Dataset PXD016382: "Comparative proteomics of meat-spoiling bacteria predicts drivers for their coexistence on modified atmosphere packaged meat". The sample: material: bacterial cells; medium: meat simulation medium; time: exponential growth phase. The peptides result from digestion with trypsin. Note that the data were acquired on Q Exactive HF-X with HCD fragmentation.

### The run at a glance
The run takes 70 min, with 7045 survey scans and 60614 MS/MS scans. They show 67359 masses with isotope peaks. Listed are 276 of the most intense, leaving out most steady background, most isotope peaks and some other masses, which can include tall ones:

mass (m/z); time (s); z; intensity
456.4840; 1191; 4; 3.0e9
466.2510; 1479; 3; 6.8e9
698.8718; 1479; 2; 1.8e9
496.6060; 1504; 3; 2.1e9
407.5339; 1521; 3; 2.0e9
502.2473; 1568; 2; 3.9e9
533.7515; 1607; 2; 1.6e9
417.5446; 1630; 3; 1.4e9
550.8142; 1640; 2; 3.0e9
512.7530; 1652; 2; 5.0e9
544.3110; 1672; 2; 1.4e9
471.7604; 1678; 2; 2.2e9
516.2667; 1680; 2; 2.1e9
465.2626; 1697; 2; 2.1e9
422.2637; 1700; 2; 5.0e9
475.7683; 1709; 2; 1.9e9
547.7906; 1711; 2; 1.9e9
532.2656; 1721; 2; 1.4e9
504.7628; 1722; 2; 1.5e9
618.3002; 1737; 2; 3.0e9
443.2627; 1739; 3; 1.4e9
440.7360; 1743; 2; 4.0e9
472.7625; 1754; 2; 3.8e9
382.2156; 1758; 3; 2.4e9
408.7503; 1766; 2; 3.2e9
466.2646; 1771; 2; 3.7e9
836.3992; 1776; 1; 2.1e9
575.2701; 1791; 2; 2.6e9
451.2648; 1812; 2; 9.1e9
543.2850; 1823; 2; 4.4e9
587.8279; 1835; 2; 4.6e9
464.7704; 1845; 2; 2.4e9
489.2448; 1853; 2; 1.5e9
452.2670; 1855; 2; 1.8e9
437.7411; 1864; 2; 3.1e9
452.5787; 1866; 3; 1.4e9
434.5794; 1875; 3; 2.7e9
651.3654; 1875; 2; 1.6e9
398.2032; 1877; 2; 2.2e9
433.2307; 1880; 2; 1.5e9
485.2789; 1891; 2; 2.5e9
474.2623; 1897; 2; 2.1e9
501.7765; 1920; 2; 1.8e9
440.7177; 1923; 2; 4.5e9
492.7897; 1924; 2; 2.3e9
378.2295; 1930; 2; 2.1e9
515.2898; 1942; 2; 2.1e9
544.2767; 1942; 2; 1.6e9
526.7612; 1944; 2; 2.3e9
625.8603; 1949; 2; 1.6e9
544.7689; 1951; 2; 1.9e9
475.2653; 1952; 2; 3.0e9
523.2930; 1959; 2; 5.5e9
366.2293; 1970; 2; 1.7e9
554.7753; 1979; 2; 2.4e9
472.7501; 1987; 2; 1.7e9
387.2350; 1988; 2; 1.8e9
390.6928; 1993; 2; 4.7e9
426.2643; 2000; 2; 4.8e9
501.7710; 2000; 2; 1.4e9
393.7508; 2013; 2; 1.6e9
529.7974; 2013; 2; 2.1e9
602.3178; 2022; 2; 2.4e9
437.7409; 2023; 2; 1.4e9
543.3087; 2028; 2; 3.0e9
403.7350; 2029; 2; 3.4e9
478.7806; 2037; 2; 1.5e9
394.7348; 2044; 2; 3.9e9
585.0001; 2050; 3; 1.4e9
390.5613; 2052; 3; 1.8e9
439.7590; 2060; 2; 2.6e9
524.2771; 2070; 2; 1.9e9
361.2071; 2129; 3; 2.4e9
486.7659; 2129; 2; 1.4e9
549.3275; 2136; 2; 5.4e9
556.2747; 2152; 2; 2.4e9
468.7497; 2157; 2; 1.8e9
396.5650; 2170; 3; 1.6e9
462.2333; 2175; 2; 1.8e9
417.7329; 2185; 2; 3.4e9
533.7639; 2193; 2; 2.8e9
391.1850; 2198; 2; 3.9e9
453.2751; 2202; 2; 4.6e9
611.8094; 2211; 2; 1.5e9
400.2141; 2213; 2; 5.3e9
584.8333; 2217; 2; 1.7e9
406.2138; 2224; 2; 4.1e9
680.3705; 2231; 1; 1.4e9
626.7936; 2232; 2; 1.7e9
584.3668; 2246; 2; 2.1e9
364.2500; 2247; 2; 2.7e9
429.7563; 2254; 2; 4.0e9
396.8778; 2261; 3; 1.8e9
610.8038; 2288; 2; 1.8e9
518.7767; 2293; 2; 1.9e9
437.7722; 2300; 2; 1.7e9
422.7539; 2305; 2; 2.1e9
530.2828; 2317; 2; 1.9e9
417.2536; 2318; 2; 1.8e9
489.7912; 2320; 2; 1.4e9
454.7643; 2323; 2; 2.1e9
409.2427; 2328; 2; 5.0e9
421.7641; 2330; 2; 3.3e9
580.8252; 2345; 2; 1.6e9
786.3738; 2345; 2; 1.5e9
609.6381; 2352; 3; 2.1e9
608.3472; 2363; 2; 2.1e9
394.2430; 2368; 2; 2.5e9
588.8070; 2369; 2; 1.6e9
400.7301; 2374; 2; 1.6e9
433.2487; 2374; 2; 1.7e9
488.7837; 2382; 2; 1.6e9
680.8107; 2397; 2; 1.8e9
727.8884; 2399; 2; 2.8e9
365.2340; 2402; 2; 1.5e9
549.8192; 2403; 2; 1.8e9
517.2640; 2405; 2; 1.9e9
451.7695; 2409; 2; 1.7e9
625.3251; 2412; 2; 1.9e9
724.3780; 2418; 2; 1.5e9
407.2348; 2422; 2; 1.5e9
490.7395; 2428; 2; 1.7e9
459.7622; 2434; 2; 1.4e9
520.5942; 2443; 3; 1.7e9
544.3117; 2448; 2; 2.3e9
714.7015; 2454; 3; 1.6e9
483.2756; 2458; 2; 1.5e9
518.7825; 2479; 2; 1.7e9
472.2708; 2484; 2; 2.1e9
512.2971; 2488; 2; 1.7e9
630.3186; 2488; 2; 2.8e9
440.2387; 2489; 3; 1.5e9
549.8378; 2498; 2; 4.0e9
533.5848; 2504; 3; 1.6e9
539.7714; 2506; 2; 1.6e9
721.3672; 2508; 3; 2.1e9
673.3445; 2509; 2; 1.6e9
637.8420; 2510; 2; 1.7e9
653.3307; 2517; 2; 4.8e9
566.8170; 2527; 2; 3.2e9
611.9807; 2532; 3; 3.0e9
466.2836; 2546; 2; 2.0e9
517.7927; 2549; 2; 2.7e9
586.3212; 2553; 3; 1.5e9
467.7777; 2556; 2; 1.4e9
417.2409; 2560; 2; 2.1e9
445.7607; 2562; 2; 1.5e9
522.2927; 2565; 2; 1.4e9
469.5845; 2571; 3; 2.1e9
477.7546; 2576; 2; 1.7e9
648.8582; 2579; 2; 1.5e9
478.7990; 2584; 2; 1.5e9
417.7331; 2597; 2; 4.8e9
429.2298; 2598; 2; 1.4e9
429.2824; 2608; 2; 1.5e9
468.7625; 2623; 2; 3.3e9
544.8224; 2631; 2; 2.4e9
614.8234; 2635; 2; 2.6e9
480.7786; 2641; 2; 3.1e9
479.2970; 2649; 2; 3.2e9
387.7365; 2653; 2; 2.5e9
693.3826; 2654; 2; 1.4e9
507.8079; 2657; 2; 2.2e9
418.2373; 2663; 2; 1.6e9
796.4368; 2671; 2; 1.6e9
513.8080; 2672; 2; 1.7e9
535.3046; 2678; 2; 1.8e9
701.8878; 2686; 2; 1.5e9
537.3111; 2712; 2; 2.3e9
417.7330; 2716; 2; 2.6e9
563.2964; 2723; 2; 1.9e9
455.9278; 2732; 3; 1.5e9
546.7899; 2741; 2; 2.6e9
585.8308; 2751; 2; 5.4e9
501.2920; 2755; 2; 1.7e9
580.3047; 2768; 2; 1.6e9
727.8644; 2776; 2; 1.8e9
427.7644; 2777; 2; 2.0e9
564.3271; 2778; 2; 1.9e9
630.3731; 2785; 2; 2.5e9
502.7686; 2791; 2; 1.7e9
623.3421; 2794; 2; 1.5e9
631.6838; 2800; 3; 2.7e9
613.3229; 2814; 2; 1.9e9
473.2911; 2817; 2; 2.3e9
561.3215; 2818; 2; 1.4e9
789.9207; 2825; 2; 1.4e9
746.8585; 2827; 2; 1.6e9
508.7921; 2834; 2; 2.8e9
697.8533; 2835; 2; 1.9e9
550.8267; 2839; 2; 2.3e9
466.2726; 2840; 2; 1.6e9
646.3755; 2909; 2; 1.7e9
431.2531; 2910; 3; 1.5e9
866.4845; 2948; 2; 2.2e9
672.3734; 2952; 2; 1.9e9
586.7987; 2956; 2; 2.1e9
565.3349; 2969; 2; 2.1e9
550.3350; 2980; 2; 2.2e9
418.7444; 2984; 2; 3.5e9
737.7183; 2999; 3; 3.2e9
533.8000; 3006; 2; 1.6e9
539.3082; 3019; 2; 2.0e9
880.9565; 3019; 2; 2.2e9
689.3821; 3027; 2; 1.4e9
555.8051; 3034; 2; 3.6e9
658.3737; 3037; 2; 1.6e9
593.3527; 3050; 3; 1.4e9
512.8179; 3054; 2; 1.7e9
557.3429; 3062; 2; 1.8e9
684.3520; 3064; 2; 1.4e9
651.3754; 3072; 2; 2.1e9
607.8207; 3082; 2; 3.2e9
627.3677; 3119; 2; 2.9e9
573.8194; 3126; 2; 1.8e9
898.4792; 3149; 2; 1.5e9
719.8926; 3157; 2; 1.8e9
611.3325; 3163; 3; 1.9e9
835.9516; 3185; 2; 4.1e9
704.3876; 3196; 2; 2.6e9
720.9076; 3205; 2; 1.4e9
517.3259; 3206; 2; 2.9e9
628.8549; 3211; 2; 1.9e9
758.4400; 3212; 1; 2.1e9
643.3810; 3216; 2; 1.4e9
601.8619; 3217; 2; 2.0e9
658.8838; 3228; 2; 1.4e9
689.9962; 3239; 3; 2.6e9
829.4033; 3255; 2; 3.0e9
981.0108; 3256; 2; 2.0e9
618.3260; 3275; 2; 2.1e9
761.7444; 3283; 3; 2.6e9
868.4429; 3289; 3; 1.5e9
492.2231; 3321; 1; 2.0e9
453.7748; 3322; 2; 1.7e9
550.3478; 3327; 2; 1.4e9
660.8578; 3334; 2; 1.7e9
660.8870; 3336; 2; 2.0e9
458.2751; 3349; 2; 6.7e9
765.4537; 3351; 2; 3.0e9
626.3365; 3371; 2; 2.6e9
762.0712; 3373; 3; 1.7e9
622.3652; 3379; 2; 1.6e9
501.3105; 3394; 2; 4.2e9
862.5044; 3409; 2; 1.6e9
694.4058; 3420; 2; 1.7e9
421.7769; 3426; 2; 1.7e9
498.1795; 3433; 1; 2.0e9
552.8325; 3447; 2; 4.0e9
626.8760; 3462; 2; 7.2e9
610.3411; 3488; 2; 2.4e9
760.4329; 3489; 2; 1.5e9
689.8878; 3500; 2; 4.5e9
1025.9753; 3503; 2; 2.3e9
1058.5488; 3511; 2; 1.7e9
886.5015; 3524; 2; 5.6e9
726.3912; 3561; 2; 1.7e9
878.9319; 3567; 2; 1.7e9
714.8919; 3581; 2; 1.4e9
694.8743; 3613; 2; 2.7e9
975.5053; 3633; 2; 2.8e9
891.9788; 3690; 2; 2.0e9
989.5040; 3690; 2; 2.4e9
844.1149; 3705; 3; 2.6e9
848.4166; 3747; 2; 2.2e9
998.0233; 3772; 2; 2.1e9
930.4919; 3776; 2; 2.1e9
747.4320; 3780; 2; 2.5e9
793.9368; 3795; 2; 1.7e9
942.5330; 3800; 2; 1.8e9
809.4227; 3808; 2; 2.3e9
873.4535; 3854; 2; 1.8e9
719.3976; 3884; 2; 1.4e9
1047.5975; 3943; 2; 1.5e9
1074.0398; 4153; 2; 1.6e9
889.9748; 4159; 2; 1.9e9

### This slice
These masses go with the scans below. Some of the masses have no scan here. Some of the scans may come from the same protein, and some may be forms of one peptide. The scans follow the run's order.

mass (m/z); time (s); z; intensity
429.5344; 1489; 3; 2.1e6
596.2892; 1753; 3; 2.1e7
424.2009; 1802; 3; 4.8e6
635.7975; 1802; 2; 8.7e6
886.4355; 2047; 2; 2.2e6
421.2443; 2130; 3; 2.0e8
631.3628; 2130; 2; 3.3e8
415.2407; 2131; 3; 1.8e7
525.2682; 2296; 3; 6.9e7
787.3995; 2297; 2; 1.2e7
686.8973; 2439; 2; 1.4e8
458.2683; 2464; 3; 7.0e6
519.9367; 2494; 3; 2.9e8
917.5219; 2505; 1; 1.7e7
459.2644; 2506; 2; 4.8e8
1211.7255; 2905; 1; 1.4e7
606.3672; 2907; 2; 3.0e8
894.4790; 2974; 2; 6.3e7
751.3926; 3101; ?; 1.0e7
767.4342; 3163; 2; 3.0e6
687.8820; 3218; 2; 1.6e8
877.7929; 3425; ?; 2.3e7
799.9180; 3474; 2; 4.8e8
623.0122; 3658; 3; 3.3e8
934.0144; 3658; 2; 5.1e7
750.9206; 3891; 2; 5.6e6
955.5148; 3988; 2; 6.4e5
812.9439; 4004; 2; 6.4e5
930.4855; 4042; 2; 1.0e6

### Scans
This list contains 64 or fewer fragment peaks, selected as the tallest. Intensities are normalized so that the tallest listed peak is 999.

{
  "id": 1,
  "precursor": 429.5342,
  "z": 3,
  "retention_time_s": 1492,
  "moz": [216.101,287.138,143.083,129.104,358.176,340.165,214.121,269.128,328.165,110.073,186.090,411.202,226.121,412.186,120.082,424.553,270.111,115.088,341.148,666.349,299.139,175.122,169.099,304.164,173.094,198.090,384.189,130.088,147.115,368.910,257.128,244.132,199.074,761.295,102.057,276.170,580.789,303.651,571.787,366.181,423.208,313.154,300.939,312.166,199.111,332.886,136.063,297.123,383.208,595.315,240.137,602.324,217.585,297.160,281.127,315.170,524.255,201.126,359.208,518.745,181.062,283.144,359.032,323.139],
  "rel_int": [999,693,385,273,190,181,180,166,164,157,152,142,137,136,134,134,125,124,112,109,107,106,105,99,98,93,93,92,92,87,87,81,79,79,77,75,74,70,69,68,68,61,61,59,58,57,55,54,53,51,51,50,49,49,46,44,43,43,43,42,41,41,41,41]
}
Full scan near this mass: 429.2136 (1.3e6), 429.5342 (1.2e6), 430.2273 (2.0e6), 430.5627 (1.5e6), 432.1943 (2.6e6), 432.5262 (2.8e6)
What each peak is: 216.101 -> a(2); 120.082 -> imm F; 175.122 -> y(1); 102.057 -> a(1); 276.170 -> y(2); 423.208 -> y(3); 524.255 -> y(4)
Assignment: ENEKFDTM[Oxidation]TR (probable, 90%)
Source protein: DEAD-box ATP-dependent RNA helicase CshA (cshA, A0A9Q3XVN4)

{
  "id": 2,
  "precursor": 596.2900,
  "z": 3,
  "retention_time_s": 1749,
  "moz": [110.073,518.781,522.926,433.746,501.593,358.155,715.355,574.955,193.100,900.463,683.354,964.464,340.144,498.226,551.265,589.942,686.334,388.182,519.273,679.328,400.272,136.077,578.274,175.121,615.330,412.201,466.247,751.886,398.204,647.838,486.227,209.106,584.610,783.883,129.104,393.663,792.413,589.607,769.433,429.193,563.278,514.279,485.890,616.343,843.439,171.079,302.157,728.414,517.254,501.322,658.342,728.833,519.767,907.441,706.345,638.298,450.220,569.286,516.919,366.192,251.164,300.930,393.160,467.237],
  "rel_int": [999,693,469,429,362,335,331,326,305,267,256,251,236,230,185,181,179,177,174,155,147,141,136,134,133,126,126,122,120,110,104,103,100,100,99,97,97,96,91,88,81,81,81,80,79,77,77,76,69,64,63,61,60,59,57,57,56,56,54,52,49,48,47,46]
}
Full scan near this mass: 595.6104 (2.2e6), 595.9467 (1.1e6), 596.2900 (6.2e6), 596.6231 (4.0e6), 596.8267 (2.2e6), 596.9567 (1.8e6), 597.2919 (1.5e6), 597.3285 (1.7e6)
What each peak is: 110.073 -> imm H; 522.926 -> y(14)+++; 358.155 -> b(3); 715.355 -> y(13)++; 574.955 -> precursor-CH4SO+++; 193.100 -> a(2); 900.463 -> y(8)-CH4SO; 683.354 -> y(13)-CH4SO++; 964.464 -> y(8); 340.144 -> b(3)-H2O; 498.226 -> b(10)++; 551.265 -> y(9)++; 686.334 -> b(7); 679.328 -> y(5); 136.077 -> imm Y; 578.274 -> y(4); 175.121 -> y(1); 615.330 -> y(5)-CH4SO; 412.201 -> b(8)++; 751.886 -> y(14)-CH4SO++; 209.106 -> internal-HA; 783.883 -> y(14)++; 792.413 -> y(6); 429.193 -> b(4); 514.279 -> y(4)-CH4SO; 843.439 -> y(7)-CH4SO; 728.414 -> y(6)-CH4SO; 658.342 -> a(7); 907.441 -> y(7); 706.345 -> y(13)-H2O++; 450.220 -> y(3)
Assignment: GYHASGLHGDLTQQM[Oxidation]R (confident, 99%)
Source protein: DEAD-box ATP-dependent RNA helicase CshA (cshA, A0A9Q3XVN4)

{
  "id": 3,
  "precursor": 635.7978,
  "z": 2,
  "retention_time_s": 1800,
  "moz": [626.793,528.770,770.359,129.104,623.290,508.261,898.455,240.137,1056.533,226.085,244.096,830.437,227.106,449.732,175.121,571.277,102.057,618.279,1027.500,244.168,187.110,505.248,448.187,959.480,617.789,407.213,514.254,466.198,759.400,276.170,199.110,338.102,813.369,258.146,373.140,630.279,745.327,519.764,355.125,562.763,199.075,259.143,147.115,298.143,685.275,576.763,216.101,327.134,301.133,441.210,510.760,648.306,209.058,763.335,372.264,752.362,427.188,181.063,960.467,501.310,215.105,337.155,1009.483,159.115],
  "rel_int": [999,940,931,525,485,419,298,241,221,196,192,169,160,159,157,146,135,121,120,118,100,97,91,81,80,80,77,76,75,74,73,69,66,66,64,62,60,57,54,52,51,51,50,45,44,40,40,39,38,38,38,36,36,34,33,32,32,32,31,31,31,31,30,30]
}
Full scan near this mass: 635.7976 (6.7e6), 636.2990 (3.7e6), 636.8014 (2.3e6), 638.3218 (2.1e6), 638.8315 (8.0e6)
Relative to scan 1, the neutral mass is about 16.00 Da lighter. Shared peaks include scan 1's y(1) and y(2). Moved by the same mass: that scan's y(3) to 407.213, y(4) to 508.261.
What each peak is: 626.793 -> precursor-H2O++; 770.359 -> y(6); 623.290 -> y(5); 508.261 -> y(4); 898.455 -> y(7); 240.137 -> internal-EK-H2O; 226.085 -> b(2)-H2O; 244.096 -> b(2); 449.732 -> y(7)++; 175.121 -> y(1); 571.277 -> y(9)++; 102.057 -> a(1); 1027.500 -> y(8); 505.248 -> y(8)-H2O++; 407.213 -> y(3); 514.254 -> y(8)++; 276.170 -> y(2); 258.146 -> internal-EK; 373.140 -> b(3); 745.327 -> b(6)-H2O; 355.125 -> b(3)-H2O; 562.763 -> y(9)-NH3++; 259.143 -> y(2)-NH3; 216.101 -> a(2); 648.306 -> b(5); 763.335 -> b(6); 1009.483 -> y(8)-H2O
Assignment: ENEKFDTMTR (confident, 99%)
Source protein: DEAD-box ATP-dependent RNA helicase CshA (cshA, A0A9Q3XVN4)

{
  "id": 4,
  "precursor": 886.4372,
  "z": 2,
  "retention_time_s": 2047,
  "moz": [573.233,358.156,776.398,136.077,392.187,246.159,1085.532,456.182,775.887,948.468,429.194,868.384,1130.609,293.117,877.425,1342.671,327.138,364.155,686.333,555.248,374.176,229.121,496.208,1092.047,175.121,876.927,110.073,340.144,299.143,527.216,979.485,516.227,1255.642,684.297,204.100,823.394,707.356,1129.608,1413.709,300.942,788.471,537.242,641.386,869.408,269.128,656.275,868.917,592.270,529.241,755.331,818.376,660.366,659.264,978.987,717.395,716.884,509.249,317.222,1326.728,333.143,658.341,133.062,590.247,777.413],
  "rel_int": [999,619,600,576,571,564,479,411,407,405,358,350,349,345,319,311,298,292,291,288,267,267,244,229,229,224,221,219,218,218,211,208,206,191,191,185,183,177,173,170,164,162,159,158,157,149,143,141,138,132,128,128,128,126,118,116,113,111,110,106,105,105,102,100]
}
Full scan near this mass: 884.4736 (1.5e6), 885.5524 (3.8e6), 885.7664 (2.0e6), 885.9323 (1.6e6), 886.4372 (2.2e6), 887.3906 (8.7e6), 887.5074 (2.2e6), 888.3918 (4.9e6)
What each peak is: 358.156 -> b(3); 136.077 -> imm Y; 1085.532 -> y(9); 775.887 -> y(14)++; 948.468 -> y(8); 429.194 -> b(4); 877.425 -> precursor-NH3++; 1342.671 -> y(12); 686.333 -> b(7); 229.121 -> internal-DL; 175.121 -> y(1); 876.927 -> precursor-H2O++; 110.073 -> imm H; 340.144 -> b(3)-H2O; 516.227 -> b(5); 1255.642 -> y(11); 823.394 -> b(8); 707.356 -> y(13)++; 1413.709 -> y(13); 658.341 -> a(7)
Assignment: GYHASGLHGDLTQQMR via the M+1 peak (confident, 99%)
Source protein: DEAD-box ATP-dependent RNA helicase CshA (cshA, A0A9Q3XVN4)

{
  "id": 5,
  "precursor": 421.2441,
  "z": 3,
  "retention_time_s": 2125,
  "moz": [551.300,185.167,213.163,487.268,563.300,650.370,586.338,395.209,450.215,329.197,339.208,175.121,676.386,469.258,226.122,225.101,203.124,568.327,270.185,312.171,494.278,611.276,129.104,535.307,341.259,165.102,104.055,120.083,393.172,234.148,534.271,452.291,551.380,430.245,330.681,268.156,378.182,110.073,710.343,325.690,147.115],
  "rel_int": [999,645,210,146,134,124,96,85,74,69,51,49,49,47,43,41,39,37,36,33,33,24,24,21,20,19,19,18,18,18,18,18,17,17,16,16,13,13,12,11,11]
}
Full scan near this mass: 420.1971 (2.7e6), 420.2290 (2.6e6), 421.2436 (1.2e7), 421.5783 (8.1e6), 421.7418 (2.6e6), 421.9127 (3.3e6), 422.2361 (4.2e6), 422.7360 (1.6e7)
What each peak is: 487.268 -> y(5); 563.300 -> b(5); 586.338 -> y(6); 450.215 -> b(4); 329.197 -> y(3); 339.208 -> internal-PQI; 175.121 -> y(1); 676.386 -> b(6); 469.258 -> y(5)-H2O; 225.101 -> b(2); 568.327 -> y(6)-H2O; 270.185 -> internal-LVG; 312.171 -> y(3)-NH3; 535.307 -> a(5); 165.102 -> y(3)++; 452.291 -> internal-PQIL; 430.245 -> y(4); 110.073 -> imm H
Assignment: SHPQILVGTPGR (confident, 99%)
Source protein: DEAD-box ATP-dependent RNA helicase CshA (cshA, A0A9Q3XVN4)

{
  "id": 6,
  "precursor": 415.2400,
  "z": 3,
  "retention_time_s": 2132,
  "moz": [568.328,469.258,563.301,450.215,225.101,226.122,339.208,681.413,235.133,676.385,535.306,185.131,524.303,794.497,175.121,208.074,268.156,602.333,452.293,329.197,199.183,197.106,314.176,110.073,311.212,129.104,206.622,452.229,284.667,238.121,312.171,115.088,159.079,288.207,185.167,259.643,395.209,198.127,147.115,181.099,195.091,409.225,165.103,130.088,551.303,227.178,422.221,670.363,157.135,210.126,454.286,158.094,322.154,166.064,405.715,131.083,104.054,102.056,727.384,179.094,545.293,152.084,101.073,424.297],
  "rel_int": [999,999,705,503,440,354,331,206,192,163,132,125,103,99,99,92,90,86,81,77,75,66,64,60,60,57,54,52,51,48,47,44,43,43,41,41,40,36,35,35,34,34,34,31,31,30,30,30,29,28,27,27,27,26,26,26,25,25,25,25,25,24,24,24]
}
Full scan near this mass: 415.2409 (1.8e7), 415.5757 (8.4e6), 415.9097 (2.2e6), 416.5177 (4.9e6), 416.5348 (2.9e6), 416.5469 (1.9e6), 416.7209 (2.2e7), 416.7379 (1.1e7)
Relative to scan 5, the neutral mass is about 18.01 Da lighter. The peaks in common include scan 5's b(2), b(4), b(5), b(6), y(1), y(3) and y(3)++. Moved by the same mass: scan 5's y(5) to 469.258, y(6) to 568.328.
What each peak is: 568.328 -> y(6); 469.258 -> y(5); 563.301 -> b(5); 450.215 -> b(4); 225.101 -> b(2); 226.122 -> internal-PQ; 339.208 -> internal-PQI; 681.413 -> y(7); 235.133 -> y(5)++; 676.385 -> b(6); 535.306 -> a(5); 794.497 -> y(8); 175.121 -> y(1); 452.293 -> internal-PQIL; 329.197 -> y(3); 199.183 -> internal-IL-CO; 197.106 -> a(2); 110.073 -> imm H; 206.622 -> y(4)++; 452.229 -> y(5)-NH3; 284.667 -> y(6)++; 238.121 -> internal-GT[Dehydrated]P; 312.171 -> y(3)-NH3; 395.209 -> y(4)-NH3; 198.127 -> internal-PQ-CO; 181.099 -> internal-T[Dehydrated]P; 165.103 -> y(3)++; 551.303 -> y(6)-NH3; 227.178 -> internal-IL; 422.221 -> a(4); 158.094 -> y(1)-NH3; 322.154 -> b(3); 545.293 -> b(5)-H2O; 101.073 -> imm Q
Assignment: SHPQILVGT[Dehydrated]PGR (probable, 90%)
Source protein: DEAD-box ATP-dependent RNA helicase CshA (cshA, A0A9Q3XVN4)

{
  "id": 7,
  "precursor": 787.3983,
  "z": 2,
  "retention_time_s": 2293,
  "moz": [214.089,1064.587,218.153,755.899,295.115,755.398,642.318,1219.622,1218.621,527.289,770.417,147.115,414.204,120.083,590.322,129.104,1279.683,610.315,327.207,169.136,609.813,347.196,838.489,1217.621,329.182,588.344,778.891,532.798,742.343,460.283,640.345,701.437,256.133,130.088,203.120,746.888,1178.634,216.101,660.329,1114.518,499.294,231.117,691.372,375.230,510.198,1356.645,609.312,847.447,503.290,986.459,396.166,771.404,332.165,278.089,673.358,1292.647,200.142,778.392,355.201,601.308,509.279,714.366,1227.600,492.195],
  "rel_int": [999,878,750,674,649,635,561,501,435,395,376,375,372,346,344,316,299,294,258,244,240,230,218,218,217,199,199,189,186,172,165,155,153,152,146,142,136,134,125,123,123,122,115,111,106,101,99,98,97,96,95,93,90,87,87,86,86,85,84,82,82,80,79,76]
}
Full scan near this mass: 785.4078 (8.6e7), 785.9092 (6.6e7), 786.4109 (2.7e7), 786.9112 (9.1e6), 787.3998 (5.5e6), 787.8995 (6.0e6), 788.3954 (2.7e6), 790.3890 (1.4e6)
What each peak is: 1064.587 -> y(9); 218.153 -> y(2); 755.899 -> precursor-CH4SO++ M+1; 295.115 -> b(2); 755.398 -> precursor-CH4SO++; 147.115 -> y(1); 120.083 -> imm F; 129.104 -> y(1)-H2O; 1279.683 -> y(11); 347.196 -> y(3); 838.489 -> y(7); 588.344 -> y(5); 778.891 -> precursor-NH3++; 532.798 -> y(9)++; 460.283 -> y(4); 640.345 -> y(11)++; 130.088 -> y(1)-NH3; 1178.634 -> y(10); 1114.518 -> b(9); 231.117 -> b(2)-CH4SO; 1356.645 -> b(11); 986.459 -> b(8); 396.166 -> b(3); 332.165 -> b(3)-CH4SO; 1292.647 -> b(11)-CH4SO; 200.142 -> y(2)-H2O; 778.392 -> precursor-H2O++; 1227.600 -> b(10); 492.195 -> b(4)-H2O
Assignment: FM[Oxidation]TNPEHIQIEAK (confident, 99%)
Source protein: DEAD-box ATP-dependent RNA helicase CshA (cshA, A0A9Q3XVN4)

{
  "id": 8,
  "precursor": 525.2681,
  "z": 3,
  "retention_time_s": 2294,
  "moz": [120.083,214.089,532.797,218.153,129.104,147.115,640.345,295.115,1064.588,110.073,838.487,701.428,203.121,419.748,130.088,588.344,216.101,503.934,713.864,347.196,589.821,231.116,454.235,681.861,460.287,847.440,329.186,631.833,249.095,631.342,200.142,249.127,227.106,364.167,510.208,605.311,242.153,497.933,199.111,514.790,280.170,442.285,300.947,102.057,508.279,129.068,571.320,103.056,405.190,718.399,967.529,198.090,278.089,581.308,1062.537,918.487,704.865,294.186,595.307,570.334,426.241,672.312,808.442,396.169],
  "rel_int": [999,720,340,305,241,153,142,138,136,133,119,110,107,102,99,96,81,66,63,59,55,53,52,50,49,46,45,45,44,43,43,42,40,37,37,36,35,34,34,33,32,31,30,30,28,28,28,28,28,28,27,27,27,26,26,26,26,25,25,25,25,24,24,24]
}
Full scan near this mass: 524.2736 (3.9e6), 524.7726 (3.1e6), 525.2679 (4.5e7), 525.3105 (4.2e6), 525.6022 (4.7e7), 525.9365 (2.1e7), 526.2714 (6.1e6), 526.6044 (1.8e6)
The same neutral mass as scan 7, in a different charge state and at about the same time. Recurring here: scan 7's y(2), y(3), y(4), y(5), y(7), y(9), y(9)++ and y(11)++.
What each peak is: 120.083 -> imm F; 532.797 -> y(9)++; 218.153 -> y(2); 129.104 -> y(1)-H2O; 147.115 -> y(1); 640.345 -> y(11)++; 295.115 -> b(2); 1064.588 -> y(9); 110.073 -> imm H; 838.487 -> y(7); 701.428 -> y(6); 419.748 -> y(7)++; 130.088 -> y(1)-NH3; 588.344 -> y(5); 216.101 -> internal-TN; 503.934 -> precursor-CH4SO+++; 713.864 -> y(12)++; 347.196 -> y(3); 589.821 -> y(10)++; 231.116 -> b(2)-CH4SO; 681.861 -> y(12)-CH4SO++; 460.287 -> y(4); 329.186 -> y(3)-H2O; 631.833 -> y(11)-NH3++; 249.095 -> internal-M[Oxidation]T; 631.342 -> y(11)-H2O++; 200.142 -> y(2)-H2O; 227.106 -> internal-PE; 364.167 -> internal-PEH; 510.208 -> b(4); 605.311 -> internal-PEHIQ; 242.153 -> internal-IQ; 199.111 -> internal-PE-CO; 102.057 -> imm E; 571.320 -> y(5)-NH3; 718.399 -> internal-PEHIQI; 967.529 -> y(8); 198.090 -> internal-TN-H2O; 581.308 -> y(10)-NH3++; 570.334 -> y(5)-H2O; 672.312 -> b(6)-CH4SO
Assignment: FM[Oxidation]TNPEHIQIEAK (confident, 99%)
Source protein: DEAD-box ATP-dependent RNA helicase CshA (cshA, A0A9Q3XVN4)

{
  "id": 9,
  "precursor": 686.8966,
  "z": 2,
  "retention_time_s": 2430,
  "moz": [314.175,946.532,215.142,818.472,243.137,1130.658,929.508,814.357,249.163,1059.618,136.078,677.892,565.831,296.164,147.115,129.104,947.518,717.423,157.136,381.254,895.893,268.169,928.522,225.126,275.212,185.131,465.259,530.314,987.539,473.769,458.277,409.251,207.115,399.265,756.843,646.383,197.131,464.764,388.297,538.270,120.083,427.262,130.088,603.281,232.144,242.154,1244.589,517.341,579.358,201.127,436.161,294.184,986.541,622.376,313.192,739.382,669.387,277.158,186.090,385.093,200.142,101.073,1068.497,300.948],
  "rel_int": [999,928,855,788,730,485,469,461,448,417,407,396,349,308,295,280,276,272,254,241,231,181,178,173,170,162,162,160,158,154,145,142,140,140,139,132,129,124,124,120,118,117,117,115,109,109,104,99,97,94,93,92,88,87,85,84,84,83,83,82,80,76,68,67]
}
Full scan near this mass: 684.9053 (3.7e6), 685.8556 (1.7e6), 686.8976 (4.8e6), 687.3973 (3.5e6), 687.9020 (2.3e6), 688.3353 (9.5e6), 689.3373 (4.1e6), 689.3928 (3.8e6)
What each peak is: 314.175 -> b(3); 946.532 -> y(8); 215.142 -> a(2); 818.472 -> y(7); 243.137 -> b(2); 1130.658 -> y(10); 929.508 -> y(8)-NH3; 1059.618 -> y(9); 677.892 -> precursor-H2O++; 565.831 -> y(10)++; 296.164 -> b(3)-H2O; 147.115 -> y(1); 129.104 -> y(1)-H2O; 717.423 -> y(6); 157.136 -> internal-LA-CO; 928.522 -> y(8)-H2O; 225.126 -> b(2)-H2O; 275.212 -> y(2); 185.131 -> internal-LA; 465.259 -> y(8)-NH3++; 530.314 -> y(9)++; 473.769 -> y(8)++; 409.251 -> b(4)-H2O; 399.265 -> a(4); 646.383 -> y(5); 464.764 -> y(8)-H2O++; 388.297 -> y(3); 427.262 -> b(4); 130.088 -> y(1)-NH3; 242.154 -> internal-IQ; 517.341 -> y(4); 622.376 -> y(11)++; 313.192 -> internal-AIQ; 101.073 -> imm Q
Assignment: ELAIQTAEELKK (confident, 99%)
Source protein: DEAD-box ATP-dependent RNA helicase CshA (cshA, A0A9Q3XVN4)

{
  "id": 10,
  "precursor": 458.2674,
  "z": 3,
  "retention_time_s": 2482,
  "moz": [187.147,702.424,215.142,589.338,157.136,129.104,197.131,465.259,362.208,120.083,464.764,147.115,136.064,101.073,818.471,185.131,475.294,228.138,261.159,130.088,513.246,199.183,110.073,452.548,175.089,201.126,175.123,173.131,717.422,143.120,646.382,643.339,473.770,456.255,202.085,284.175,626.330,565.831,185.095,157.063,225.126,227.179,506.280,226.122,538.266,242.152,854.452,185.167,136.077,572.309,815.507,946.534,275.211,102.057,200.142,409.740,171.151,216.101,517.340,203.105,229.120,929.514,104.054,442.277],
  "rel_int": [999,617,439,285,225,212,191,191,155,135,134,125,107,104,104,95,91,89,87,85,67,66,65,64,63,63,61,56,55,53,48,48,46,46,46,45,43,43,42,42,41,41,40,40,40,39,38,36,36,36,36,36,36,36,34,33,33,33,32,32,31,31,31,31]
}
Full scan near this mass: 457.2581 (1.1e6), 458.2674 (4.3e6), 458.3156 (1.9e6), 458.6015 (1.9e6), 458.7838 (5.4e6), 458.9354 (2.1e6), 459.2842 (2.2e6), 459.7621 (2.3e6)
Same neutral mass as scan 9, at another charge. Shared peaks include that scan's y(2), y(4), y(5), y(6), y(7), y(8), y(8)++ and y(10)++.
What each peak is: 215.142 -> a(2); 129.104 -> y(1)-H2O; 465.259 -> y(8)-NH3++; 464.764 -> y(8)-H2O++; 147.115 -> y(1); 101.073 -> imm Q; 818.471 -> y(7); 130.088 -> y(1)-NH3; 717.422 -> y(6); 646.382 -> y(5); 473.770 -> y(8)++; 565.831 -> y(10)++; 225.126 -> b(2)-H2O; 946.534 -> y(8); 275.211 -> y(2); 102.057 -> a(1); 409.740 -> y(7)++; 517.340 -> y(4)
Assignment: ELAIQTAEELKK (confident, 99%)
Source protein: DEAD-box ATP-dependent RNA helicase CshA (cshA, A0A9Q3XVN4)

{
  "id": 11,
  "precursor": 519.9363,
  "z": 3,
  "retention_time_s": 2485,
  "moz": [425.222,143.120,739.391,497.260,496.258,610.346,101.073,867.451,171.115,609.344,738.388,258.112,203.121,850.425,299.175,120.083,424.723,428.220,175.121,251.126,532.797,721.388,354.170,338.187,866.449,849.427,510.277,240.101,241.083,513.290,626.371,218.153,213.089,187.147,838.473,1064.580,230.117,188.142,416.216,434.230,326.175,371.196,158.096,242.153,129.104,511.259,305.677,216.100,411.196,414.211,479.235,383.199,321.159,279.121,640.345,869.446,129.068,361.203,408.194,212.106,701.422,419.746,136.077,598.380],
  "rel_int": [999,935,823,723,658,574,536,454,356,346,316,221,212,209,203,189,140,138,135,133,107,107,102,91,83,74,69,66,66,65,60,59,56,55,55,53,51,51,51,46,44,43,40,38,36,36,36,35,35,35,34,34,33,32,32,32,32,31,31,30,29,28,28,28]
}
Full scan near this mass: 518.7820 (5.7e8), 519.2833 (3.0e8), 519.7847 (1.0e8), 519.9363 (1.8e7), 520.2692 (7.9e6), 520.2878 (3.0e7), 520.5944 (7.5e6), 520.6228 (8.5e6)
Relative to scan 7, this peptide measures about 15.99 Da lighter. Recurring here: scan 7's y(2), y(7), y(9), y(9)++ and y(11)++. Shifted by that mass: scan 7's b(2) to 279.121.
What each peak is: 101.073 -> imm Q; 120.083 -> imm F; 251.126 -> a(2); 532.797 -> y(9)++; 218.153 -> y(2); 838.473 -> y(7); 1064.580 -> y(9); 129.104 -> y(1)-H2O; 279.121 -> b(2); 640.345 -> y(11)++; 701.422 -> y(6); 419.746 -> y(7)++
Assignment: FMTNPEHIQIEAK (probable, 90%)
Source protein: DEAD-box ATP-dependent RNA helicase CshA (cshA, A0A9Q3XVN4)
Probable second peptide in the scan: GLQEIASYR (2+, m/z 518.78): 171.115 -> b(2); 175.121 -> y(1); 299.175 -> b(3); 338.187 -> y(2); 428.220 -> b(4); 496.258 -> y(4); 609.344 -> y(5); 738.388 -> y(6); 866.449 -> y(7)

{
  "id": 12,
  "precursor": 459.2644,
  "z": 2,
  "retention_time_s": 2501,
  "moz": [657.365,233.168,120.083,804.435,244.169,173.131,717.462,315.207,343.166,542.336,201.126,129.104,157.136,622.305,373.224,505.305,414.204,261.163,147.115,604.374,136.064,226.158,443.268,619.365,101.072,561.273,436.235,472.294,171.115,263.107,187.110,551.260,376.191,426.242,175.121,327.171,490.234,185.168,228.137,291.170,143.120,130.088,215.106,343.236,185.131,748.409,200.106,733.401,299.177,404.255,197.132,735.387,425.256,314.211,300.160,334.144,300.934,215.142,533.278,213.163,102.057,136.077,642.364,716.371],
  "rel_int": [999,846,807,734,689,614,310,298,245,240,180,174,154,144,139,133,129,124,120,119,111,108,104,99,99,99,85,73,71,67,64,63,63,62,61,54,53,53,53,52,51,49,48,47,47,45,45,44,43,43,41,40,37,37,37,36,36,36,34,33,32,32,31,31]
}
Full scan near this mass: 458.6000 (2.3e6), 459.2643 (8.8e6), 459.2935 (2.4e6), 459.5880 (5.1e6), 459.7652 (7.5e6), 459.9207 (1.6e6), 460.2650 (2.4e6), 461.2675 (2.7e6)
What each peak is: 657.365 -> y(6); 233.168 -> a(2); 120.083 -> imm F; 804.435 -> y(7); 244.169 -> y(2); 315.207 -> y(3); 343.166 -> internal-DVQ; 542.336 -> y(5); 129.104 -> y(1)-H2O; 414.204 -> internal-DVQA; 261.163 -> b(2); 147.115 -> y(1); 226.158 -> y(2)-H2O; 443.268 -> y(4); 101.072 -> imm Q; 263.107 -> internal-FD; 187.110 -> internal-DV-CO; 376.191 -> b(3); 426.242 -> y(4)-NH3; 490.234 -> internal-FDVQ; 228.137 -> internal-VQ; 130.088 -> y(1)-NH3; 215.106 -> internal-DV; 200.106 -> internal-QA; 299.177 -> internal-VQA; 425.256 -> y(4)-H2O
Assignment: IFDVQAPK (confident, 99%)
Source protein: DEAD-box ATP-dependent RNA helicase CshA (cshA, A0A9Q3XVN4)
Probable second peptide in the scan: LGEFVPTR (2+, m/z 459.77): 171.115 -> b(2); 175.121 -> y(1); 300.160 -> b(3); 373.224 -> y(3); 472.294 -> y(4); 619.365 -> y(5); 748.409 -> y(6)

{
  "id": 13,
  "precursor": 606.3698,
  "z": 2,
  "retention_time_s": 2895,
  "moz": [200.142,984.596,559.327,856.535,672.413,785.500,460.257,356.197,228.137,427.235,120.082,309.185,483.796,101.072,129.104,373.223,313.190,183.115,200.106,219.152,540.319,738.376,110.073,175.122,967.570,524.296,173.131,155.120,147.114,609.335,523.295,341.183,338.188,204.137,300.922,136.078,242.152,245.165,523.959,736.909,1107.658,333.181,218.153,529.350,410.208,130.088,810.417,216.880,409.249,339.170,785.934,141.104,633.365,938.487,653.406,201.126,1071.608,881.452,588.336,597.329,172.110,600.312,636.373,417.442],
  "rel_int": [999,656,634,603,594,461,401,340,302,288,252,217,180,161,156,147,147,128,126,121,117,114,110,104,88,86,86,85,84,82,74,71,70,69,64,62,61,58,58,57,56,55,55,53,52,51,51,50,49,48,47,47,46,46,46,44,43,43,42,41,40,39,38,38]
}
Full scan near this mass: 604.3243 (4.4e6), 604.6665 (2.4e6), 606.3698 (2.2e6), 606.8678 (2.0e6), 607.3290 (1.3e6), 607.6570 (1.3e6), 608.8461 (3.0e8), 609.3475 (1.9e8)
What each peak is: 200.142 -> a(2); 984.596 -> y(9); 559.327 -> y(5); 856.535 -> y(8); 672.413 -> y(6); 785.500 -> y(7); 460.257 -> y(4); 356.197 -> b(3); 228.137 -> b(2); 427.235 -> b(4); 483.796 -> y(9)-H2O++; 101.072 -> imm Q; 373.223 -> y(3); 313.190 -> internal-IQA; 200.106 -> internal-QA; 540.319 -> b(5); 175.122 -> y(1); 967.570 -> y(9)-NH3; 523.295 -> b(5)-NH3; 338.188 -> b(3)-H2O; 242.152 -> internal-IQ; 410.208 -> b(4)-NH3; 339.170 -> b(3)-NH3; 653.406 -> b(6); 172.110 -> internal-QA-CO; 636.373 -> b(6)-NH3
Assignment: NIQALIVSPTR (confident, 99%)
Source protein: DEAD-box ATP-dependent RNA helicase CshA (cshA, A0A9Q3XVN4)
Probable second peptide in the scan: LSHISTGGGASLEYLEGK (3+, m/z 606.99): 147.114 -> y(1); 201.126 -> b(2); 204.137 -> y(2); 333.181 -> y(3); 609.335 -> y(5); 738.376 -> y(6); 810.417 -> b(9)

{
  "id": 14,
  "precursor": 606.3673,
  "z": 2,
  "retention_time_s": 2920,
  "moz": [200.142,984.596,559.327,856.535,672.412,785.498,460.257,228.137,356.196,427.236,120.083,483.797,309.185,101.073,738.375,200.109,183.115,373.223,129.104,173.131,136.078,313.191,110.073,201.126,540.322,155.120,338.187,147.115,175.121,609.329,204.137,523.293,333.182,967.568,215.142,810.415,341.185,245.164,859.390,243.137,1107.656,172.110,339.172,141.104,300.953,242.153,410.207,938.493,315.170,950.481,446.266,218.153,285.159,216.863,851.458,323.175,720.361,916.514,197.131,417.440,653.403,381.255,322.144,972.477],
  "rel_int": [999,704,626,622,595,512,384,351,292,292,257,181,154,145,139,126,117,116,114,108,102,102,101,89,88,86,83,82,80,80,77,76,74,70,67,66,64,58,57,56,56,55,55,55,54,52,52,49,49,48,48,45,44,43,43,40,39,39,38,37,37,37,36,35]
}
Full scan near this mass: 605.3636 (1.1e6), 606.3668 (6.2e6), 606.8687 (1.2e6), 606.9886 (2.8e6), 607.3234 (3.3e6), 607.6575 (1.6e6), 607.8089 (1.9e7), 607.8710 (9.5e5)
Same precursor as scan 13 and at about the same time. Recurring here: that scan's y(1), y(3), y(4), y(5), y(6), y(7), y(8) and y(9).
What each peak is: 200.142 -> a(2); 984.596 -> y(9); 559.327 -> y(5); 856.535 -> y(8); 672.412 -> y(6); 785.498 -> y(7); 460.257 -> y(4); 228.137 -> b(2); 356.196 -> b(3); 427.236 -> b(4); 483.797 -> y(9)-H2O++; 101.073 -> imm Q; 373.223 -> y(3); 313.191 -> internal-IQA; 540.322 -> b(5); 338.187 -> b(3)-H2O; 175.121 -> y(1); 523.293 -> b(5)-NH3; 967.568 -> y(9)-NH3; 339.172 -> b(3)-NH3; 242.153 -> internal-IQ; 410.207 -> b(4)-NH3; 653.403 -> b(6)
Assignment: NIQALIVSPTR (confident, 99%)
Source protein: DEAD-box ATP-dependent RNA helicase CshA (cshA, A0A9Q3XVN4)
Probable second peptide in the scan: LSHISTGGGASLEYLEGK (3+, m/z 606.99): 147.115 -> y(1); 201.126 -> b(2); 204.137 -> y(2); 333.182 -> y(3); 446.266 -> y(4); 609.329 -> y(5); 738.375 -> y(6); 810.415 -> b(9); 851.458 -> y(7); 938.493 -> y(8)

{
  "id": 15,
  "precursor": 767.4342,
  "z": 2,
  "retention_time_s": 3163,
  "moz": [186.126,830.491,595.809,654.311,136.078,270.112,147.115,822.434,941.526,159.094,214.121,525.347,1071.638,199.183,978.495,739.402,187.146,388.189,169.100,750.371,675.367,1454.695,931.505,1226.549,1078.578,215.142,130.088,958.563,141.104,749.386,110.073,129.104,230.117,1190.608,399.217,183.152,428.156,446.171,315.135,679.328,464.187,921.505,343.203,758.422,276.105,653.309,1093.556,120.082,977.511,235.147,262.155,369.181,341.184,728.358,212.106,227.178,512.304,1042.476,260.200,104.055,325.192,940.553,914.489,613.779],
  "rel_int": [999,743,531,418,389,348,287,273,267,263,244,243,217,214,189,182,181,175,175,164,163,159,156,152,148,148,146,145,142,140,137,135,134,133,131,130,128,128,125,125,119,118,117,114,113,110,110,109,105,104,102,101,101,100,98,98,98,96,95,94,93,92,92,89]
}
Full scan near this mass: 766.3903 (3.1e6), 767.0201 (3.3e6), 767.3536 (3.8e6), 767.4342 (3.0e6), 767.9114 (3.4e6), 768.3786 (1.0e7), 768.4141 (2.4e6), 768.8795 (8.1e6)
What each peak is: 147.115 -> y(1); 525.347 -> y(5); 931.505 -> y(9); 1078.578 -> y(10); 130.088 -> y(1)-NH3; 129.104 -> y(1)-H2O; 230.117 -> b(2); 343.203 -> b(3); 758.422 -> precursor-H2O++; 120.082 -> imm F; 212.106 -> b(2)-H2O; 260.200 -> y(2); 104.055 -> imm M; 325.192 -> b(3)-H2O
Assignment: QTLLFSATM[Oxidation]PPAIK (confident, 99%)
Source protein: DEAD-box ATP-dependent RNA helicase CshA (cshA, A0A9Q3XVN4)

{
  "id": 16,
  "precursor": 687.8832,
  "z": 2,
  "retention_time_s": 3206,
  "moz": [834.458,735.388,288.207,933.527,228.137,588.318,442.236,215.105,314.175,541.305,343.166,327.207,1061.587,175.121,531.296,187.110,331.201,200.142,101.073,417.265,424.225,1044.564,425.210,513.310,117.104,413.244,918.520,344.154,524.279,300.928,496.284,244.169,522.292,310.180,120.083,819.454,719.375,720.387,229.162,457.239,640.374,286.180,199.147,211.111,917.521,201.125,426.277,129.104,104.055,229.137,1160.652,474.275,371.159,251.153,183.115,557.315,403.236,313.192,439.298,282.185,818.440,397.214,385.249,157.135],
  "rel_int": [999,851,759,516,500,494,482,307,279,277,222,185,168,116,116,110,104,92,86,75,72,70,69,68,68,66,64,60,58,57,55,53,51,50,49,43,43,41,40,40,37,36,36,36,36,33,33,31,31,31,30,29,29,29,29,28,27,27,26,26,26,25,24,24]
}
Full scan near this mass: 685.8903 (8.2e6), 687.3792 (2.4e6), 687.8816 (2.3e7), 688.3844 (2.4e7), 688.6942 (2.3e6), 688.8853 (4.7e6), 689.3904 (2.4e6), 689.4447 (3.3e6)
What each peak is: 834.458 -> y(8); 735.388 -> y(7); 288.207 -> y(2); 933.527 -> y(9); 228.137 -> internal-VQ; 588.318 -> y(6); 442.236 -> b(4); 215.105 -> b(2); 314.175 -> b(3); 541.305 -> b(5); 343.166 -> internal-DVQ; 327.207 -> internal-VQV; 1061.587 -> y(10); 175.121 -> y(1); 531.296 -> y(5); 187.110 -> a(2); 200.142 -> internal-VQ-CO; 101.073 -> imm Q; 424.225 -> b(4)-H2O; 1044.564 -> y(10)-NH3; 425.210 -> b(4)-NH3; 513.310 -> a(5); 524.279 -> b(5)-NH3; 522.292 -> y(10)-H2O++; 120.083 -> imm F; 640.374 -> b(6); 286.180 -> a(3); 199.147 -> internal-VV; 426.277 -> internal-VQVV; 1160.652 -> y(11); 474.275 -> y(4); 403.236 -> y(3)
Assignment: VDVQVVFGGADIR (confident, 99%)
Source protein: DEAD-box ATP-dependent RNA helicase CshA (cshA, A0A9Q3XVN4)

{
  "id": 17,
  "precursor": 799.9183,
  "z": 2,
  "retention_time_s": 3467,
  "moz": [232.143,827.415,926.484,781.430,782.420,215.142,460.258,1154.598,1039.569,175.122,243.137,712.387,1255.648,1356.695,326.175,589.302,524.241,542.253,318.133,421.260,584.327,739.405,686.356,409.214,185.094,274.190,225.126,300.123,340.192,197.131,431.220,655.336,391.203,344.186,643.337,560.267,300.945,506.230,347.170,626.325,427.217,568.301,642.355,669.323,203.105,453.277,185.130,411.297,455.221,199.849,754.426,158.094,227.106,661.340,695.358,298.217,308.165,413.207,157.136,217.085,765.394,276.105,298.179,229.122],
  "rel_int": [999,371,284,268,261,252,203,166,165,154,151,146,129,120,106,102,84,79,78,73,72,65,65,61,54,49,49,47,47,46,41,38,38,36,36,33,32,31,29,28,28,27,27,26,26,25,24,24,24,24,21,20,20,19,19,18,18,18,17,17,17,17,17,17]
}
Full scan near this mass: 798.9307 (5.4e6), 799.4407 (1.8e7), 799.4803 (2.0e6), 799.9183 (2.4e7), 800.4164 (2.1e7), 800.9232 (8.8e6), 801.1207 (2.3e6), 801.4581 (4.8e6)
What each peak is: 827.415 -> y(6); 926.484 -> y(7); 215.142 -> a(2); 1154.598 -> y(9); 1039.569 -> y(8); 175.122 -> y(1); 243.137 -> b(2); 712.387 -> y(5); 1255.648 -> y(10); 1356.695 -> y(11); 326.175 -> b(3)-H2O; 542.253 -> b(5)-H2O; 318.133 -> internal-TTD; 421.260 -> y(3); 584.327 -> y(4); 185.094 -> internal-TT-H2O; 274.190 -> y(2); 225.126 -> b(2)-H2O; 300.123 -> internal-TTD-H2O; 431.220 -> internal-LTTD; 655.336 -> b(6)-H2O; 344.186 -> b(3); 560.267 -> b(5); 506.230 -> internal-VDQY; 203.105 -> internal-TT; 158.094 -> y(1)-NH3; 695.358 -> y(5)-NH3; 217.085 -> internal-TD; 229.122 -> internal-DL
Assignment: ELTTDLVDQYFVR (confident, 99%)
Source protein: DEAD-box ATP-dependent RNA helicase CshA (cshA, A0A9Q3XVN4)

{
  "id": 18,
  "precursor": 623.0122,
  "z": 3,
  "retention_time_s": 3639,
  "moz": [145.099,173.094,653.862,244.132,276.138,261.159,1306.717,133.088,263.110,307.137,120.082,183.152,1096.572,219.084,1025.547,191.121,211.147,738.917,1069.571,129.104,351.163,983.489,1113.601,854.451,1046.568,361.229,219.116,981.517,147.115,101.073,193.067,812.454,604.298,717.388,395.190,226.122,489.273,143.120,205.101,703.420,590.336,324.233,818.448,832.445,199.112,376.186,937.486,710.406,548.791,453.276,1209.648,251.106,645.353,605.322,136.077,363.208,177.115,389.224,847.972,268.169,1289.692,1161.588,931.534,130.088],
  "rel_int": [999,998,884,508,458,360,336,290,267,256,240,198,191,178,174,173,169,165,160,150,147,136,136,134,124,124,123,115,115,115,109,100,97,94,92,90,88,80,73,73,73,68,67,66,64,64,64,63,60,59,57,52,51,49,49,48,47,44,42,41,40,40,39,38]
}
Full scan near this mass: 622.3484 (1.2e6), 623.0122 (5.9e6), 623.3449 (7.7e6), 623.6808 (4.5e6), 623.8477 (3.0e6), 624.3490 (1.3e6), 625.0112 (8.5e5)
What each peak is: 145.099 -> a(2); 173.094 -> b(2); 653.862 -> y(11)++; 244.132 -> b(3); 276.138 -> internal-AFG; 261.159 -> y(2); 1306.717 -> y(11); 120.082 -> imm F; 183.152 -> internal-LP-CO; 1096.572 -> y(9); 191.121 -> internal-AF-CO; 211.147 -> internal-LP; 738.917 -> y(13)++; 129.104 -> y(1)-H2O; 983.489 -> y(8); 854.451 -> y(7); 219.116 -> internal-AF; 147.115 -> y(1); 812.454 -> y(14)++; 604.298 -> y(5); 717.388 -> y(6); 226.122 -> b(3)-H2O; 489.273 -> y(4); 205.101 -> internal-FG; 703.420 -> internal-PILEHI; 590.336 -> internal-PILEH; 324.233 -> internal-LPI; 376.186 -> y(3); 710.406 -> y(12)++; 548.791 -> y(9)++; 453.276 -> internal-PILE; 1209.648 -> y(10); 645.353 -> y(11)-NH3++; 389.224 -> internal-AFGL; 847.972 -> y(15)++; 268.169 -> internal-GLP; 1289.692 -> y(11)-NH3; 130.088 -> y(1)-NH3
Assignment: TAAFGLPILEHIDLDNK (confident, 99%)
Source protein: DEAD-box ATP-dependent RNA helicase CshA (cshA, A0A9Q3XVN4)

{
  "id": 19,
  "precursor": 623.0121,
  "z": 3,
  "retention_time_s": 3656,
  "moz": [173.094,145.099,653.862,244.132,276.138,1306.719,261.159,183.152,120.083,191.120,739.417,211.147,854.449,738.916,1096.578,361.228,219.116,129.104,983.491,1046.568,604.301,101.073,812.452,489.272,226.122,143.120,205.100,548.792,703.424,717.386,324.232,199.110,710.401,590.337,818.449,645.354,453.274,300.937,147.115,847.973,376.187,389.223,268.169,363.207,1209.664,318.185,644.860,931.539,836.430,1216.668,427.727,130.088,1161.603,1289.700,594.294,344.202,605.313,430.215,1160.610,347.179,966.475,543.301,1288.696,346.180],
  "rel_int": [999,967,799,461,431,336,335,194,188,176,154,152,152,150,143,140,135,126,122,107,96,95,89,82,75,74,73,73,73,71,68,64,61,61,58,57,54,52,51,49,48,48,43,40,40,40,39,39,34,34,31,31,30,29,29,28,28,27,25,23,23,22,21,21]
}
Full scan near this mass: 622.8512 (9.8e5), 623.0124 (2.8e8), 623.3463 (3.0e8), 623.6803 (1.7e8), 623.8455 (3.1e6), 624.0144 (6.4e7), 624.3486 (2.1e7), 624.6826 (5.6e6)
The same precursor as scan 18 and at about the same time. The peaks in common include that scan's y(9)++, y(10), y(11), y(11)++, y(12)++, y(13)++, y(14)++ and y(15)++.
What each peak is: 173.094 -> b(2); 145.099 -> a(2); 653.862 -> y(11)++; 244.132 -> b(3); 276.138 -> internal-AFG; 1306.719 -> y(11); 261.159 -> y(2); 183.152 -> internal-LP-CO; 120.083 -> imm F; 191.120 -> internal-AF-CO; 739.417 -> y(13)++ M+1; 211.147 -> internal-LP; 854.449 -> y(7); 738.916 -> y(13)++; 1096.578 -> y(9); 219.116 -> internal-AF; 129.104 -> y(1)-H2O; 983.491 -> y(8); 604.301 -> y(5); 812.452 -> y(14)++; 489.272 -> y(4); 226.122 -> b(3)-H2O; 205.100 -> internal-FG; 548.792 -> y(9)++; 703.424 -> internal-PILEHI; 717.386 -> y(6); 324.232 -> internal-LPI; 710.401 -> y(12)++; 590.337 -> internal-PILEH; 645.354 -> y(11)-NH3++; 453.274 -> internal-PILE; 147.115 -> y(1); 847.973 -> y(15)++; 376.187 -> y(3); 389.223 -> internal-AFGL; 268.169 -> internal-GLP; 1209.664 -> y(10); 318.185 -> internal-FGL; 644.860 -> y(11)-H2O++; 836.430 -> y(7)-H2O; 427.727 -> y(7)++; 130.088 -> y(1)-NH3; 1289.700 -> y(11)-NH3; 430.215 -> b(5)-H2O; 347.179 -> internal-AAFG; 543.301 -> b(6)-H2O; 1288.696 -> y(11)-H2O
Assignment: TAAFGLPILEHIDLDNK (confident, 99%)
Source protein: DEAD-box ATP-dependent RNA helicase CshA (cshA, A0A9Q3XVN4)

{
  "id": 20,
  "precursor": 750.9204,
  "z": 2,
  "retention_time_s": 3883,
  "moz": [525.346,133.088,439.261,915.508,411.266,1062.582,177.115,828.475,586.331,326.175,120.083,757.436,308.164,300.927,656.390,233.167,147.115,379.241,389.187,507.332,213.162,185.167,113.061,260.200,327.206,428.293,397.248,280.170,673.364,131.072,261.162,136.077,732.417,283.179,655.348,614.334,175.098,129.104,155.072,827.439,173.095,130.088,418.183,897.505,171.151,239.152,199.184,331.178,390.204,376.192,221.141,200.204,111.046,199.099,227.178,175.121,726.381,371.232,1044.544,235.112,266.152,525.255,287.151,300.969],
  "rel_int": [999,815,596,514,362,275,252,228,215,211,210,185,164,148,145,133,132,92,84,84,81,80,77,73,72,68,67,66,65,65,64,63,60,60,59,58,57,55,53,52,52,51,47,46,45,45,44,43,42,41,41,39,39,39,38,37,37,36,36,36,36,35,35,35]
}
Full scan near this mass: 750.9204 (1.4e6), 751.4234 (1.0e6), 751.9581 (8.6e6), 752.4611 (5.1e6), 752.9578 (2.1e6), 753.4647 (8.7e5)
Against scan 15, this peptide measures about 33.03 Da lighter. Shared peaks include that scan's y(1), y(2) and y(5).
What each peak is: 525.346 -> y(5); 439.261 -> b(4); 915.508 -> y(9); 411.266 -> y(4)-NH3; 1062.582 -> y(10); 828.475 -> y(8); 586.331 -> b(5); 326.175 -> b(3); 120.083 -> imm F; 757.436 -> y(7); 308.164 -> b(3)-H2O; 656.390 -> y(6); 233.167 -> internal-LF-CO; 147.115 -> y(1); 379.241 -> internal-PPAI; 260.200 -> y(2); 428.293 -> y(4); 673.364 -> b(6); 261.162 -> internal-LF; 655.348 -> b(6)-H2O; 129.104 -> y(1)-H2O; 827.439 -> b(8)-H2O; 173.095 -> internal-AT; 130.088 -> y(1)-NH3; 897.505 -> y(9)-H2O; 199.184 -> internal-LL-CO; 227.178 -> internal-LL; 235.112 -> internal-FS; 266.152 -> internal-PPA
Assignment: [Gln->pyro-Glu]-QTLLFSATMPPAIK (confident, 99%)
Source protein: DEAD-box ATP-dependent RNA helicase CshA (cshA, A0A9Q3XVN4)

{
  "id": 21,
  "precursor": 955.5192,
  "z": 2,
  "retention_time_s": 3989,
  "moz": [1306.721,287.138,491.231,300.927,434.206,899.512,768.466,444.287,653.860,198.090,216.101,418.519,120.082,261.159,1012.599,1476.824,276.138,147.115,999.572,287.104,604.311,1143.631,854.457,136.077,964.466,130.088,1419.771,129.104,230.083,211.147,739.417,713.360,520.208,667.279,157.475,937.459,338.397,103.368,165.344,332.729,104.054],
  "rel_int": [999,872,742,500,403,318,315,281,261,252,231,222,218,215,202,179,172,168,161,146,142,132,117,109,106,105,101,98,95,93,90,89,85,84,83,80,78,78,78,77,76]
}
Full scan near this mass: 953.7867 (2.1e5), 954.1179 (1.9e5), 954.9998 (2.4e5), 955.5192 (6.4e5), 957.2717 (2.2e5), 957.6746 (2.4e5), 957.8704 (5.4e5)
Against scan 18, the neutral mass is about 43.01 Da heavier. Shared peaks include scan 18's y(1), y(2) and y(7). Shifted by that mass: that scan's b(2) to 216.101, b(3) to 287.138.
What each peak is: 1306.721 -> b(12); 287.138 -> b(3); 491.231 -> b(5); 434.206 -> b(4); 653.860 -> b(12)++; 198.090 -> b(2)-H2O; 216.101 -> b(2); 120.082 -> imm F; 261.159 -> y(2); 1476.824 -> y(13); 276.138 -> internal-AFG; 147.115 -> y(1); 604.311 -> b(6); 854.457 -> y(7); 130.088 -> y(1)-NH3; 129.104 -> y(1)-H2O; 211.147 -> internal-LP
Assignment: [Carbamyl]-TAAFGLPILEHIDLDNK (probable, 90%)
Source protein: DEAD-box ATP-dependent RNA helicase CshA (cshA, A0A9Q3XVN4)

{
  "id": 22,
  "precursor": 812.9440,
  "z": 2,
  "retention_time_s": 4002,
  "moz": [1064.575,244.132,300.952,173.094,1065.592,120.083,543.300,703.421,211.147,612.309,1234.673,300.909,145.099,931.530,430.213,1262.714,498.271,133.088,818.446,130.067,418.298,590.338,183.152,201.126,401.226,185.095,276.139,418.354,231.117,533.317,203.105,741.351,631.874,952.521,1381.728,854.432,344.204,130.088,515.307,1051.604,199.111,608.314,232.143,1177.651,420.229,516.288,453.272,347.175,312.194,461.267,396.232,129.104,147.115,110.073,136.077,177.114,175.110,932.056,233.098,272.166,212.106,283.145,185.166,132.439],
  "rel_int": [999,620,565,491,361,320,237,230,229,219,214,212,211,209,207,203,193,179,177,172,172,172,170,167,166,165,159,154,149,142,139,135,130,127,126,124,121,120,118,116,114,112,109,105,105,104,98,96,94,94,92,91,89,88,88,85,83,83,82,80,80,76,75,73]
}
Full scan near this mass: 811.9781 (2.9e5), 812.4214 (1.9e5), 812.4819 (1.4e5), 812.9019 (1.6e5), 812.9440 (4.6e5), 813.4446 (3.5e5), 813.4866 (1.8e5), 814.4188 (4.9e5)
Relative to scan 19, this peptide measures about 242.14 Da lighter. The peaks in common include scan 19's b(2) and b(3). Shifted by that mass: that scan's y(7) to 612.309 (y(5) here), y(8) to 741.351 (y(6) here), y(9) to 854.432 (y(7) here), y(11) to 1064.575 (y(9) here).
What each peak is: 1064.575 -> y(9); 244.132 -> b(3); 173.094 -> b(2); 120.083 -> imm F; 543.300 -> b(6)-H2O; 703.421 -> internal-PILEHI; 612.309 -> y(5); 1234.673 -> y(11); 145.099 -> a(2); 430.213 -> b(5)-H2O; 590.338 -> internal-PILEH; 276.139 -> internal-AFG; 741.351 -> y(6); 1381.728 -> y(12); 854.432 -> y(7); 1177.651 -> y(10); 453.272 -> internal-PILE; 347.175 -> internal-AAFG; 110.073 -> imm H
Assignment: TAAFGLPILEHIDLD (confident, 99%)
Source protein: DEAD-box ATP-dependent RNA helicase CshA (cshA, A0A9Q3XVN4)

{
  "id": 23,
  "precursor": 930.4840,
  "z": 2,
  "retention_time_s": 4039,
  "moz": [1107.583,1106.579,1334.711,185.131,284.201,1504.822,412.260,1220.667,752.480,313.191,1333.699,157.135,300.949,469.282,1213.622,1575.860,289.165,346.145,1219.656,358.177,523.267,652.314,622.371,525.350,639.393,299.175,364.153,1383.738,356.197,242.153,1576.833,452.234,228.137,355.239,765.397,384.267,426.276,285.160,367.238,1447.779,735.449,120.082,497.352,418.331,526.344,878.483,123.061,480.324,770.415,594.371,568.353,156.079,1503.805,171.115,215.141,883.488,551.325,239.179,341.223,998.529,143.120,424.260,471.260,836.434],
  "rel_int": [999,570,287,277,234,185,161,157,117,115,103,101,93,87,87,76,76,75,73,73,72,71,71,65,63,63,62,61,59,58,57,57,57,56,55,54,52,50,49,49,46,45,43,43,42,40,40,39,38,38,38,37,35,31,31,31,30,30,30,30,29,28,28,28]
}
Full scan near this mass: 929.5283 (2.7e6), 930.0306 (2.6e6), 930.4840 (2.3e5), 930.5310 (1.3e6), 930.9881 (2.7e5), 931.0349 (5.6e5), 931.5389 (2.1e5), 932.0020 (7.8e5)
What each peak is: 1213.622 -> y(11); 346.145 -> b(3)-H2O; 358.177 -> y(3); 364.153 -> b(3); 1383.738 -> y(13); 120.082 -> imm F; 770.415 -> y(7); 156.079 -> y(1); 998.529 -> y(9); 471.260 -> y(4)
Assignment: FSELGLSQDILDAITTH (probable, 90%)
Source protein: DEAD-box ATP-dependent RNA helicase CshA (cshA, A0A9Q3XVN4)

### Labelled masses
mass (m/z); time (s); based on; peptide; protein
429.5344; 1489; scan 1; ENEKFDTM[Oxidation]TR; cshA
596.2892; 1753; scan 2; GYHASGLHGDLTQQM[Oxidation]R; cshA
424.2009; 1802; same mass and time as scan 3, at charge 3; ENEKFDTMTR; cshA
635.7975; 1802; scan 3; ENEKFDTMTR; cshA
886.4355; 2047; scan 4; GYHASGLHGDLTQQMR via the M+1 peak; cshA
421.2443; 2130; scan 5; SHPQILVGTPGR; cshA
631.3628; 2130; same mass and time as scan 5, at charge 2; SHPQILVGTPGR; cshA
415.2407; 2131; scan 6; SHPQILVGT[Dehydrated]PGR; cshA
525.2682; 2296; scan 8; FM[Oxidation]TNPEHIQIEAK; cshA
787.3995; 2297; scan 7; FM[Oxidation]TNPEHIQIEAK; cshA
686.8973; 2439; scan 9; ELAIQTAEELKK; cshA
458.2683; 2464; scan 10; ELAIQTAEELKK; cshA
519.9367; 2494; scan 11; FMTNPEHIQIEAK; cshA
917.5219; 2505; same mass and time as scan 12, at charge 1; IFDVQAPK; cshA
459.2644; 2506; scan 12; IFDVQAPK; cshA
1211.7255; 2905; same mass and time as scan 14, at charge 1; NIQALIVSPTR; cshA
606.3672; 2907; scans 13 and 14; NIQALIVSPTR; cshA
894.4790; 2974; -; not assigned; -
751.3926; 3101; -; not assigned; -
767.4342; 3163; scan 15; QTLLFSATM[Oxidation]PPAIK; cshA
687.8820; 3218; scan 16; VDVQVVFGGADIR; cshA
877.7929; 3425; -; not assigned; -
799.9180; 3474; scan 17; ELTTDLVDQYFVR; cshA
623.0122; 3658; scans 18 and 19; TAAFGLPILEHIDLDNK; cshA
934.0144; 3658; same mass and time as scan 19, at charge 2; TAAFGLPILEHIDLDNK; cshA
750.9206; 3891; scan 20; [Gln->pyro-Glu]-QTLLFSATMPPAIK; cshA
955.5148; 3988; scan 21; [Carbamyl]-TAAFGLPILEHIDLDNK; cshA
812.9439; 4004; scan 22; TAAFGLPILEHIDLD; cshA
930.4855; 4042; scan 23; FSELGLSQDILDAITTH; cshA

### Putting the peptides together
- Scans 1, 2, 3, 4, 5, 6, 7, 8, 9, 10, 11, 12, 13, 14, 15, 16, 17, 18, 19, 20, 21, 22 and 23: 13 peptides of DEAD-box ATP-dependent RNA helicase CshA (cshA, A0A9Q3XVN4). These scans cover residues 3-19, 52-91, 98-110, 118-129, 176-189, 195-220, 223-240 and 263-278 of its 538 residues.